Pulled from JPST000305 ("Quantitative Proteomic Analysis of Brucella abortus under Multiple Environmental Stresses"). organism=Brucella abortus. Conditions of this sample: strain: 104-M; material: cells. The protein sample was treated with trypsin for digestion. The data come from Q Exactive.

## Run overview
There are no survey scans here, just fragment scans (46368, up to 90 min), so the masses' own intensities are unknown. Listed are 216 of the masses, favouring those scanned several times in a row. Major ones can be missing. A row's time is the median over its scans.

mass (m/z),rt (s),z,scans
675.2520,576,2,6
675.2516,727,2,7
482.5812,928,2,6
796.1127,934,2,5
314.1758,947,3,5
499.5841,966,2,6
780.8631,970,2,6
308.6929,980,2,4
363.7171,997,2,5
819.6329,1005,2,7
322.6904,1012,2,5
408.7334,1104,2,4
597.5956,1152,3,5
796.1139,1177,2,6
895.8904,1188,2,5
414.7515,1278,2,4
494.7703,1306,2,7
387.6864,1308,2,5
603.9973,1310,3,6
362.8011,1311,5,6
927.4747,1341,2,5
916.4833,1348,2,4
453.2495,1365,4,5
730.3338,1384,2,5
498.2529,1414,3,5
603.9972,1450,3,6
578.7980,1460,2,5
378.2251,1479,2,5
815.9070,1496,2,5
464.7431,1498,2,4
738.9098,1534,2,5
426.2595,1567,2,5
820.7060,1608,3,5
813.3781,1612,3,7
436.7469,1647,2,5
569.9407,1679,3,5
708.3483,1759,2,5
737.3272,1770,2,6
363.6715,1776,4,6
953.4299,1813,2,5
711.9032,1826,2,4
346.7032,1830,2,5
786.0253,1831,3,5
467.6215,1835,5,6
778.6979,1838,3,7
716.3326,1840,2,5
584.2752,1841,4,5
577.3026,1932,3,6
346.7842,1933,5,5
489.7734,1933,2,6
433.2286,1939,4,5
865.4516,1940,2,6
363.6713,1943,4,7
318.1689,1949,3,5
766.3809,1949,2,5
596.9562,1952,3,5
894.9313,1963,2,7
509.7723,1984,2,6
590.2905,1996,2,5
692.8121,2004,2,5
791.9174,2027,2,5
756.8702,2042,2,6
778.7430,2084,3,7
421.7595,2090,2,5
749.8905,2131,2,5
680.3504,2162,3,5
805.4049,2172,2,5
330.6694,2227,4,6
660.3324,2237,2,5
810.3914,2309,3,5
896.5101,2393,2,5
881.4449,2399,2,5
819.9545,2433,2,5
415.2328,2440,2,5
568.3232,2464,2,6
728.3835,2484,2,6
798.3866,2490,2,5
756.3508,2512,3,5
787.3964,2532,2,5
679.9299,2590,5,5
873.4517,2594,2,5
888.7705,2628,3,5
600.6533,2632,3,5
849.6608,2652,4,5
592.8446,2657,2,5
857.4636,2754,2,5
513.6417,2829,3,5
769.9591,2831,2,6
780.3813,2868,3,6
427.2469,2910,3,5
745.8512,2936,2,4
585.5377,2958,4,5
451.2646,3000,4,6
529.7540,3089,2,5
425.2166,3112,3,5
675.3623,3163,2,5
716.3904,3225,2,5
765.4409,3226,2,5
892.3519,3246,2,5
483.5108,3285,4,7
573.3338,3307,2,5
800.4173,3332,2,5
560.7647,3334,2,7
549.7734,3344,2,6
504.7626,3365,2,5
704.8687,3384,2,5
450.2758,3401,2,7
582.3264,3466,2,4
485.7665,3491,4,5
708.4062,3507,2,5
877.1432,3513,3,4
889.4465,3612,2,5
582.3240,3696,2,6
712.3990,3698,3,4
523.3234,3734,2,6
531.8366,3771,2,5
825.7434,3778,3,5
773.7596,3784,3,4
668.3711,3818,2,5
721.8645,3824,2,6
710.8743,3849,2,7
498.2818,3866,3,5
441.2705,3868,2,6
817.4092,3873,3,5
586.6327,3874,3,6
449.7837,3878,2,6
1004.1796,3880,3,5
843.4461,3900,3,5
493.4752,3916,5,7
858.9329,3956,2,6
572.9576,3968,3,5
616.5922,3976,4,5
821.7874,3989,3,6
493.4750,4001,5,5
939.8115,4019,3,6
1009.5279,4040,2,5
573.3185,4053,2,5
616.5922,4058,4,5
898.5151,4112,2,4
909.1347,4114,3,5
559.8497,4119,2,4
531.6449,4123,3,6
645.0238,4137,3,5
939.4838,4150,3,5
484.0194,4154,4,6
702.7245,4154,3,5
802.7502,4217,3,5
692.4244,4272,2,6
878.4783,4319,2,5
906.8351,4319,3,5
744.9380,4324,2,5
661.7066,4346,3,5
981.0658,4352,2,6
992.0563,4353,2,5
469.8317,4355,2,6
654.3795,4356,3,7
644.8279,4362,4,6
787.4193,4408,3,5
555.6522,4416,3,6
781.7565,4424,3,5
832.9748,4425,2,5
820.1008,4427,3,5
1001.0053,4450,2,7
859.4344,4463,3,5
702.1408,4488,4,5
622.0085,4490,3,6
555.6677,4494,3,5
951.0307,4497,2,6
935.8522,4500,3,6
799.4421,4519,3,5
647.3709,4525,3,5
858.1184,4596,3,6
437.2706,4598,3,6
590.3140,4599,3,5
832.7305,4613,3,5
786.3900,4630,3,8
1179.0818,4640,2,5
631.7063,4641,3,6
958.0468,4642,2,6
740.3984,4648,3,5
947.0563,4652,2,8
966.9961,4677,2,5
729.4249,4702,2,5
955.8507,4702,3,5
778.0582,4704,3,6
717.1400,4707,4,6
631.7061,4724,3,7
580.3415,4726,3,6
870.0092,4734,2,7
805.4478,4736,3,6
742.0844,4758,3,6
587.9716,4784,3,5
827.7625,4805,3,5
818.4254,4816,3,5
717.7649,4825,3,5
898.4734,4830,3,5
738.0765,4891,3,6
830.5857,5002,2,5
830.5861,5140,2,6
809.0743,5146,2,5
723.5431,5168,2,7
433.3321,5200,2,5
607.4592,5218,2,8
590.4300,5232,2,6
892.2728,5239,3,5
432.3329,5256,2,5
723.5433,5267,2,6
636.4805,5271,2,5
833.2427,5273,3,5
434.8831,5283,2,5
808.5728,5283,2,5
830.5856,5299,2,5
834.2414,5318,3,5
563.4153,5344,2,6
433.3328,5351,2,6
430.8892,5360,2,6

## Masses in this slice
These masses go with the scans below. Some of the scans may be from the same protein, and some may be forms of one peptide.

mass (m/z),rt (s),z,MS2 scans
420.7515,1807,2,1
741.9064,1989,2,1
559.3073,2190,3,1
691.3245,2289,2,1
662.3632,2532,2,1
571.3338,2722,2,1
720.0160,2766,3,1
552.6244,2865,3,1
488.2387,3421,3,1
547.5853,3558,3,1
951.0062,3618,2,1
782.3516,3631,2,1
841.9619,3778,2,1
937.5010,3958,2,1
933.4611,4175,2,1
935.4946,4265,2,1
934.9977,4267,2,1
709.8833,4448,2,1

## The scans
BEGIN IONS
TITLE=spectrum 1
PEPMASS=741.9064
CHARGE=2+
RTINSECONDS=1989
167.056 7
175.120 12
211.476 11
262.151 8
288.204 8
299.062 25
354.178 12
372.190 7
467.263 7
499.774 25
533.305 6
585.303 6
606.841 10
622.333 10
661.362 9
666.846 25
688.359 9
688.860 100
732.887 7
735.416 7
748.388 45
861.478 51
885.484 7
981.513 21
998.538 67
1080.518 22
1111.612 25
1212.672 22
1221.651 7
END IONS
Candidate: no confident match

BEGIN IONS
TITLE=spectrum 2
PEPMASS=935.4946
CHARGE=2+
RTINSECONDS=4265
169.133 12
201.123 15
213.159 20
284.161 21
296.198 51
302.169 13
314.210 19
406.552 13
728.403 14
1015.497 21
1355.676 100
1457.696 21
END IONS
Candidate: VLTVTPGWSEAYGLFTK isolated at M+1
How sure: very likely, 90%
From: Thiamine-binding periplasmic protein (thiB, Q57BC4)
Ion assignments:
internal TV: 201.12
b2: 213.16
b3-H2O: 296.20
b3: 314.21
y6: 728.40
y12: 1355.68

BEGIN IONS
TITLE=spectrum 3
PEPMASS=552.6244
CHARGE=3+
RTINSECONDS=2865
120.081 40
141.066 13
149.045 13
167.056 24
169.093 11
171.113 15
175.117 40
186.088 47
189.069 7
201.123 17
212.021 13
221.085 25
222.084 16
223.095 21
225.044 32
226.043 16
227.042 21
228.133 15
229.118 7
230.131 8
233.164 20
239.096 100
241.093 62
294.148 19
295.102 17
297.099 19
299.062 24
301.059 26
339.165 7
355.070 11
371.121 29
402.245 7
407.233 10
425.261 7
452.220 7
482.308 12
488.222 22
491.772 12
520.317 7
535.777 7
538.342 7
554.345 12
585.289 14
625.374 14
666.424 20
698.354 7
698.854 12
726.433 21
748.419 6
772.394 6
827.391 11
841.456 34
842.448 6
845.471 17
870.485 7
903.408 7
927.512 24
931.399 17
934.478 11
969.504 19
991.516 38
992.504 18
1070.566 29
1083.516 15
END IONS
Candidate: ANIGMVTQDTSLLHR
How sure: near certain, 99%
From: ABC transporter, ATP-binding protein (BruAb1_1534, F8WJR9)
Ion assignments:
y1: 175.12
b2: 186.09
b4-NH3: 339.17
y3: 425.26
y9++: 535.78
y4: 538.34
y5: 625.37
y6: 726.43
y7: 841.46
y8: 969.50
y9: 1070.57
Probably mixed in: IGGEDLLIM(+15.99)K [z=2] - b2 171.11, b3 228.13, y2 294.15, y3 407.23, y4 520.32, b6 585.29, y6 748.42

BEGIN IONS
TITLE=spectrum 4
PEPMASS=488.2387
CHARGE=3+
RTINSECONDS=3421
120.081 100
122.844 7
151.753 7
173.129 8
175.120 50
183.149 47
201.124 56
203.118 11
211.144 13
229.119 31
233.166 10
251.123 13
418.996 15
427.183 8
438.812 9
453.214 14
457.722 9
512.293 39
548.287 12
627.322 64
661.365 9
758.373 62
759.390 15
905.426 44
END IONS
Candidate: ESLDIFMDTVHR
How sure: very likely, 90%
From: ABC transporter, ATP-binding protein (BruAb1_1534, F8WJR9)
Ion assignments:
immonium F: 120.08
internal SL-CO: 173.13
y1: 175.12
internal SL: 201.12
internal LD: 229.12
b4-H2O: 427.18
y7++: 453.21
y4: 512.29
y5: 627.32
y6: 758.37
y7: 905.43

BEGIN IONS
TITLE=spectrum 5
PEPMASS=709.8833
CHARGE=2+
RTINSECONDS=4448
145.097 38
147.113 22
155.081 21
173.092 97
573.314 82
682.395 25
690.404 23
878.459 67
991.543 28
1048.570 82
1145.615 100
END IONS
Candidate: TATPGLGMLLWMK
How sure: near certain, 99%
From: Thiamine-binding periplasmic protein (thiB, Q57BC4)
Ion assignments:
a2: 145.10
y1: 147.11
b2-H2O: 155.08
b2: 173.09
y10++: 573.31
y5: 690.40
y7: 878.46
y8: 991.54
y9: 1048.57
y10: 1145.62

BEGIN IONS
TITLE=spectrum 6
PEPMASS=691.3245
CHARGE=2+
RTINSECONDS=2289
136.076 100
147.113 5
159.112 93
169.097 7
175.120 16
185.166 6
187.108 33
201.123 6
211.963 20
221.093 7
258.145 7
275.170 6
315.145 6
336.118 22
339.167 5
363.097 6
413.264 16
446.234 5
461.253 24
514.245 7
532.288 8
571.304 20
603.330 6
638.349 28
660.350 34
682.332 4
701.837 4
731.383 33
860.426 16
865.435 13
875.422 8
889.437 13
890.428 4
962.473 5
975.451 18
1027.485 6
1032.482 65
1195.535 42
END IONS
Candidate: SVYGDEAGAAWQK
How sure: near certain, 99%
From: Thiamine-binding periplasmic protein (thiB, Q57BC4)
Ion assignments:
immonium Y: 136.08
y1: 147.11
a2: 159.11
b2-H2O: 169.10
b2: 187.11
internal YG: 221.09
y2-NH3: 258.15
y2: 275.17
internal WQ: 315.15
internal YGD: 336.12
y3: 461.25
y4: 532.29
y5: 603.33
y6: 660.35
y7: 731.38
y8: 860.43
y9: 975.45
y10: 1032.48
y11: 1195.54

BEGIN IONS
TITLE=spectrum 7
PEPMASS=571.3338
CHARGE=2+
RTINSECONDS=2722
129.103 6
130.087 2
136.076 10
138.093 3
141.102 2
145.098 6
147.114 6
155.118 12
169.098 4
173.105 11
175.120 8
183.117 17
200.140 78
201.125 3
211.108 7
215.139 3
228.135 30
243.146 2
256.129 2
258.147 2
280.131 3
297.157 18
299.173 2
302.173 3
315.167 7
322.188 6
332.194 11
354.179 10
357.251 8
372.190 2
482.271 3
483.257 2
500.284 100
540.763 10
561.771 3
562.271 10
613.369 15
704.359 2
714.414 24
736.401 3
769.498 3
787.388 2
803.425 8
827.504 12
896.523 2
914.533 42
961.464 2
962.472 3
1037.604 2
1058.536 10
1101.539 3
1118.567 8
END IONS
Candidate: NLSLTIPAGQK
How sure: near certain, 99%
From: ABC transporter, ATP-binding protein (BruAb1_1534, F8WJR9)
Ion assignments:
y1-H2O: 129.10
y1-NH3: 130.09
internal PA-CO: 141.10
y1: 147.11
internal PA: 169.10
a2: 200.14
internal LS: 201.13
b2-NH3: 211.11
internal LT: 215.14
b2: 228.14
y2-NH3: 258.15
b3-H2O: 297.16
internal SLT: 302.17
b3: 315.17
y3: 332.19
internal PAGQ: 354.18
y5-NH3: 483.26
y5: 500.28
y6: 613.37
y7: 714.41
y8: 827.50
y9-H2O: 896.52
y9: 914.53

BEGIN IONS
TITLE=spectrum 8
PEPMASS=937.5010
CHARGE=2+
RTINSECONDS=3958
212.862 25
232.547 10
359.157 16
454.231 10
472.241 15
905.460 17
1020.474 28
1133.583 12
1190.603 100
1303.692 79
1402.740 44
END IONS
Candidate: TAADIVLGLDTNLTTEAR
How sure: very likely, 90%
From: Thiamine-binding periplasmic protein (thiB, Q57BC4)
Ion assignments:
b4: 359.16
b5-H2O: 454.23
b5: 472.24
y8: 905.46
y10: 1133.58
y11: 1190.60
y12: 1303.69
y13: 1402.74

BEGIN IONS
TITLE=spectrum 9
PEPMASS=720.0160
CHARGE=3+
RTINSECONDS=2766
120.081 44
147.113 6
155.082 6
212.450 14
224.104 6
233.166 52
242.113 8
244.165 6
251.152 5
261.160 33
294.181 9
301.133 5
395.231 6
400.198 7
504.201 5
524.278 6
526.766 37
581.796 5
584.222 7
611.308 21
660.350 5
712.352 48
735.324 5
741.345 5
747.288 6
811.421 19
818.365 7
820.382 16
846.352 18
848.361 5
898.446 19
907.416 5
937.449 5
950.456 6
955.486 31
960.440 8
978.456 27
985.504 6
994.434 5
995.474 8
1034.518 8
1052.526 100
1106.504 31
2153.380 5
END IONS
Candidate: LFVYHC(+57.02)SAQPGSVTSETFK
How sure: near certain, 99%
From: Protoporphyrinogen IX oxidase (BruAb1_2040, Q57AJ3)
Ion assignments:
immonium F: 120.08
y1: 147.11
internal PG: 155.08
internal PGS-H2O: 224.10
a2: 233.17
internal PGS: 242.11
b2: 261.16
y2: 294.18
internal YH: 301.13
y3: 395.23
internal VYH: 400.20
y4: 524.28
y10++: 526.77
y11-H2O++: 581.80
y5: 611.31
b5: 660.35
y6: 712.35
y14-NH3++: 741.35
y7: 811.42
y15++: 818.37
b6: 820.38
y8: 898.45
b7: 907.42
y9-H2O: 937.45
a8: 950.46
y9: 955.49
b8-H2O: 960.44
b8: 978.46
y10-H2O: 1034.52
y10: 1052.53
b9: 1106.50

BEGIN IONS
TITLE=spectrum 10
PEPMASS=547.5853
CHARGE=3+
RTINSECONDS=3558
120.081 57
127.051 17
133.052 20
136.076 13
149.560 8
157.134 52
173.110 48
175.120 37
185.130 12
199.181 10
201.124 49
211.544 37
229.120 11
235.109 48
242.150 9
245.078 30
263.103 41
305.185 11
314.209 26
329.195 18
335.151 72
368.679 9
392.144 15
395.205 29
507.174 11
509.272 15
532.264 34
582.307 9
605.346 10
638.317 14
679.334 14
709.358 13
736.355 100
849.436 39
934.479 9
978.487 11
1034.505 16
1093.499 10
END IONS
Candidate: GDLDFDEIGFHYGR
How sure: near certain, 99%
From: ABC transporter, ATP-binding protein (BruAb1_1534, F8WJR9)
Ion assignments:
immonium F: 120.08
immonium Y: 136.08
y1: 175.12
y6++: 368.68
internal FDE: 392.14
y3: 395.21
internal DFDE: 507.17
y4: 532.26
y5: 679.33
y6: 736.36
y7: 849.44
y8: 978.49

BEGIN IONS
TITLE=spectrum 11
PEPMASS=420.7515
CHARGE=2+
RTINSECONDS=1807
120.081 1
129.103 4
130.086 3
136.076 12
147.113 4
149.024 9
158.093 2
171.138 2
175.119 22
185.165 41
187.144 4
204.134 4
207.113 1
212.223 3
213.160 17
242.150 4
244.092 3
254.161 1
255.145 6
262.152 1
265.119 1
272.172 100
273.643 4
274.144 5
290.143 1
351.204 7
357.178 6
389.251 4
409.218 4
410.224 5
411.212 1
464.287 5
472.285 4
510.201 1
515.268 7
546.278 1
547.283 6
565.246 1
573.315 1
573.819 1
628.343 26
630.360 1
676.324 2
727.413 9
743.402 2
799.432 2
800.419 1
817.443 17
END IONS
Candidate: IVLQDPR
How sure: very likely, 95%
From: Thiamine-binding periplasmic protein (thiB, Q57BC4)
Ion assignments:
y1-NH3: 158.09
y1: 175.12
a2: 185.17
b2: 213.16
internal LQ: 242.15
internal QD: 244.09
y2-H2O: 254.16
y2-NH3: 255.15
y2: 272.17
internal LQD: 357.18
y5: 628.34
y6: 727.41

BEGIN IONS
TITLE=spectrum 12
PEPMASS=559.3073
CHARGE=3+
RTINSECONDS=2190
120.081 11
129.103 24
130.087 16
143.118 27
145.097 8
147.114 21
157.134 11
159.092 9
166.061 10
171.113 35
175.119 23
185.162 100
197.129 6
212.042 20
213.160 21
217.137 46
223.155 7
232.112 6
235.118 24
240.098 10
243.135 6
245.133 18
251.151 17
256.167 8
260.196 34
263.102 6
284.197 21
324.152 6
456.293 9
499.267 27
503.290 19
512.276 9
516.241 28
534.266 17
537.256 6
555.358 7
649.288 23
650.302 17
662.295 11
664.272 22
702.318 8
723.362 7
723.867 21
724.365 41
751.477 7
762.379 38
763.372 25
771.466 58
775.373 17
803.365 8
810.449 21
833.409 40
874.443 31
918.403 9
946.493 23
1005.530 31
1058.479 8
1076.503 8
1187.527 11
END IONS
Candidate: LVQSNEPHPTAIELK
How sure: very likely, 85%
Other possibilities: something else [long shot, 15%]
From: ABC transporter, ATP binding protein (BruAb2_0894, Q577A3)
Ion assignments:
y1-H2O: 129.10
y1-NH3: 130.09
y1: 147.11
a2: 185.16
b2: 213.16
y2: 260.20
y9++: 503.29
internal PTAIE: 512.28
y5-H2O: 555.36
y13-H2O++: 723.36
y13-NH3++: 723.87
y7: 771.47

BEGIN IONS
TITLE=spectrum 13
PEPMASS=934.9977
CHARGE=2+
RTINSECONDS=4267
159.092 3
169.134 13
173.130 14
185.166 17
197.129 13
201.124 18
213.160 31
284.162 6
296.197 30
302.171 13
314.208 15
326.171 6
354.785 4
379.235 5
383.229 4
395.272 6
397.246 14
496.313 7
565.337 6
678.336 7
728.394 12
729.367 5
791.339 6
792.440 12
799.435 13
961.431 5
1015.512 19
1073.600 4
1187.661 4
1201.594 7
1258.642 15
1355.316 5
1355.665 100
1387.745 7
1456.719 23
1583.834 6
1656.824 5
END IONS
Candidate: VLTVTPGWSEAYGLFTK
How sure: near certain, 99%
From: Thiamine-binding periplasmic protein (thiB, Q57BC4)
Ion assignments:
immonium W: 159.09
internal TV-CO: 173.13
a2: 185.17
internal TV: 201.12
b2: 213.16
internal TVT-H2O: 284.16
b3-H2O: 296.20
internal TVT: 302.17
b3: 314.21
b5-H2O: 496.31
y5: 565.34
y12++: 678.34
y6: 728.39
y7: 799.44
y9: 1015.51
y10: 1201.59
y12: 1355.67
y13: 1456.72
y15: 1656.82

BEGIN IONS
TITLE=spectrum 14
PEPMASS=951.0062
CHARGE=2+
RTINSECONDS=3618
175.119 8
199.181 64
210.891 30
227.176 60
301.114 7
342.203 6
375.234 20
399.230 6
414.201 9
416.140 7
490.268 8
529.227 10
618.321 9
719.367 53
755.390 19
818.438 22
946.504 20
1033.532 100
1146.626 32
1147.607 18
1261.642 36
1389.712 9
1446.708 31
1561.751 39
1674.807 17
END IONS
Candidate: ILIDGQDISQVTQDSLR
How sure: near certain, 99%
From: ABC transporter, ATP-binding protein (BruAb1_1534, F8WJR9)
Ion assignments:
y1: 175.12
a2: 199.18
b2: 227.18
internal DGQ: 301.11
internal LID: 342.20
y3: 375.23
internal IDGQ: 414.20
internal DGQD: 416.14
y4: 490.27
y5: 618.32
y6: 719.37
b7: 755.39
y7: 818.44
y8: 946.50
y9: 1033.53
y10: 1146.63
y11: 1261.64
y12: 1389.71
y13: 1446.71
y14: 1561.75
y15: 1674.81

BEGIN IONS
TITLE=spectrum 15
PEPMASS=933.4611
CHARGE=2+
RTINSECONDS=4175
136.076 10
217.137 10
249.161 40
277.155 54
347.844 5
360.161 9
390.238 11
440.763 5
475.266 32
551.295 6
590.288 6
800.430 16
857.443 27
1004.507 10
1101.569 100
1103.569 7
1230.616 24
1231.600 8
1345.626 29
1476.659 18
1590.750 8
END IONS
Candidate: YLLMDEPFGPLDAQTR
How sure: near certain, 99%
From: ABC transporter, ATP binding protein (BruAb2_0894, Q577A3)
Ion assignments:
immonium Y: 136.08
a2: 249.16
b2: 277.16
internal LMD: 360.16
b3: 390.24
y4: 475.27
y10++: 551.30
y5: 590.29
y7: 800.43
y8: 857.44
y9: 1004.51
y10: 1101.57
y11: 1230.62
y12: 1345.63
y13: 1476.66
b14: 1590.75

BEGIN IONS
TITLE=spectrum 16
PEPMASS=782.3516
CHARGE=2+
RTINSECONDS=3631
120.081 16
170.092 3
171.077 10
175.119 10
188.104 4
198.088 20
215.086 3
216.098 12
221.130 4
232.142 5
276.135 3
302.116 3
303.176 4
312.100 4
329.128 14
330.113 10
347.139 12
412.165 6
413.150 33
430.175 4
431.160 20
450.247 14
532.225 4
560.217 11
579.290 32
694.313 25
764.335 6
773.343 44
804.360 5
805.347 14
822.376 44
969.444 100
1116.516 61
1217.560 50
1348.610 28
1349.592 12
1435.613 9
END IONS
Candidate: QSMTFFQDEFAGR
How sure: near certain, 99%
From: ABC transporter, ATP-binding protein (BruAb1_1534, F8WJR9)
Ion assignments:
immonium F: 120.08
y1: 175.12
a2: 188.10
b2-H2O: 198.09
b2: 216.10
y2: 232.14
internal FQ: 276.14
y3: 303.18
b3-H2O: 329.13
b3-NH3: 330.11
b3: 347.14
b4-H2O: 430.18
b4-NH3: 431.16
y4: 450.25
y5: 579.29
y6: 694.31
precursor-H2O++: 773.34
y7-H2O: 804.36
y7-NH3: 805.35
y7: 822.38
y8: 969.44
y9: 1116.52
y10: 1217.56
y11: 1348.61

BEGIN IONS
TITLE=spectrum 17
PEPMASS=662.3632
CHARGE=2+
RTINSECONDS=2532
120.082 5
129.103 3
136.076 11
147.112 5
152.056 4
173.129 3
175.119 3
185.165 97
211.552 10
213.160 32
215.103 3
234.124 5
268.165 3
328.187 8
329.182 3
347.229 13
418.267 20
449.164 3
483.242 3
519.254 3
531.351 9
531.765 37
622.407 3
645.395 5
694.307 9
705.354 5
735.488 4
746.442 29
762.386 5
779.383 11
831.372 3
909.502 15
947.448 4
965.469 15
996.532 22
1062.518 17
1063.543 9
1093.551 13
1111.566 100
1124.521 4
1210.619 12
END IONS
Candidate: IVDSYTNIATVK
How sure: near certain, 99%
From: ABC transporter, ATP-binding protein (BruAb1_1534, F8WJR9)
Ion assignments:
y1-H2O: 129.10
immonium Y: 136.08
y1: 147.11
a2: 185.17
b2: 213.16
internal VD: 215.10
b3: 328.19
internal TNI: 329.18
y3: 347.23
y4: 418.27
y5: 531.35
y6: 645.40
y7: 746.44
y8: 909.50
y9: 996.53
y10-H2O: 1093.55
y10: 1111.57

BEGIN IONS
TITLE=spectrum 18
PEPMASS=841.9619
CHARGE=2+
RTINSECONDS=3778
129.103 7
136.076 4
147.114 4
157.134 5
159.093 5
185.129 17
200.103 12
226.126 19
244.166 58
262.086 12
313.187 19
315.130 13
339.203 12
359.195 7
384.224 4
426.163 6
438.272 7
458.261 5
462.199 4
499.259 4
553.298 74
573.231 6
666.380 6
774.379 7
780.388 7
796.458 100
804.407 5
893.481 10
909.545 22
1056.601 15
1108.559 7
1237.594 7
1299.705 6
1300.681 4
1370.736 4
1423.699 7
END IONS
Candidate: LAQADQFIPQLVDPK
How sure: near certain, 99%
From: ABC transporter, ATP-binding protein (BruAb1_1534, F8WJR9)
Ion assignments:
y1-H2O: 129.10
y1: 147.11
a2: 157.13
b2: 185.13
internal AQ: 200.10
y2: 244.17
b3: 313.19
internal QAD: 315.13
internal IPQ: 339.20
y3: 359.20
b4: 384.22
internal PQLV: 438.27
y4: 458.26
internal ADQF: 462.20
b5: 499.26
internal PQLVD: 553.30
b7: 774.38
y7: 796.46
y8: 909.55
y9: 1056.60
y11: 1299.71
y12: 1370.74

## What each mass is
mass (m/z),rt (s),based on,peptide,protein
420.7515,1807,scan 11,IVLQDPR,thiB
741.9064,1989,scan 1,unlabelled,-
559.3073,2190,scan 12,LVQSNEPHPTAIELK,"ABC transporter, ATP binding protein (Q577A3)"
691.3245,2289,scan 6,SVYGDEAGAAWQK,thiB
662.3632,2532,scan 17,IVDSYTNIATVK,"ABC transporter, ATP-binding protein (F8WJR9)"
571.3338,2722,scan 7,NLSLTIPAGQK,"ABC transporter, ATP-binding protein (F8WJR9)"
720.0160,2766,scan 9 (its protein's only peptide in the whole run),LFVYHC(+57.02)SAQPGSVTSETFK,Protoporphyrinogen IX oxidase (Q57AJ3) (rests on one peptide)
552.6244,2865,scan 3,ANIGMVTQDTSLLHR,"ABC transporter, ATP-binding protein (F8WJR9)"
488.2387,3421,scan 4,ESLDIFMDTVHR,"ABC transporter, ATP-binding protein (F8WJR9)"
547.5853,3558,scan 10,GDLDFDEIGFHYGR,"ABC transporter, ATP-binding protein (F8WJR9)"
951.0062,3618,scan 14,ILIDGQDISQVTQDSLR,"ABC transporter, ATP-binding protein (F8WJR9)"
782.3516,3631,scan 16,QSMTFFQDEFAGR,"ABC transporter, ATP-binding protein (F8WJR9)"
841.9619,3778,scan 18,LAQADQFIPQLVDPK,"ABC transporter, ATP-binding protein (F8WJR9)"
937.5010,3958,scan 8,TAADIVLGLDTNLTTEAR,thiB
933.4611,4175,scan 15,YLLMDEPFGPLDAQTR,"ABC transporter, ATP binding protein (Q577A3)"
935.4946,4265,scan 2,VLTVTPGWSEAYGLFTK isolated at M+1,thiB
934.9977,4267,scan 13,VLTVTPGWSEAYGLFTK,thiB
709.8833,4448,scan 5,TATPGLGMLLWMK,thiB

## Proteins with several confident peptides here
- Scans 2, 5, 6, 8, 11 and 13: 5 peptides of Thiamine-binding periplasmic protein (thiB, Q57BC4). These scans cover residues 79-96, 158-190 and 195-211 of its 334 residues.
- Scans 3, 4, 7, 10, 14, 16, 17 and 18: 8 peptides of ABC transporter, ATP-binding protein (BruAb1_1534, F8WJR9). These scans cover residues 132-144, 228-239, 253-264, 363-376, 383-393, 422-453 and 477-491 of its 622 residues.
- Scans 12 and 15: 2 peptides of ABC transporter, ATP binding protein (BruAb2_0894, Q577A3). These scans cover residues 7-21 and 170-185 of its 281 residues.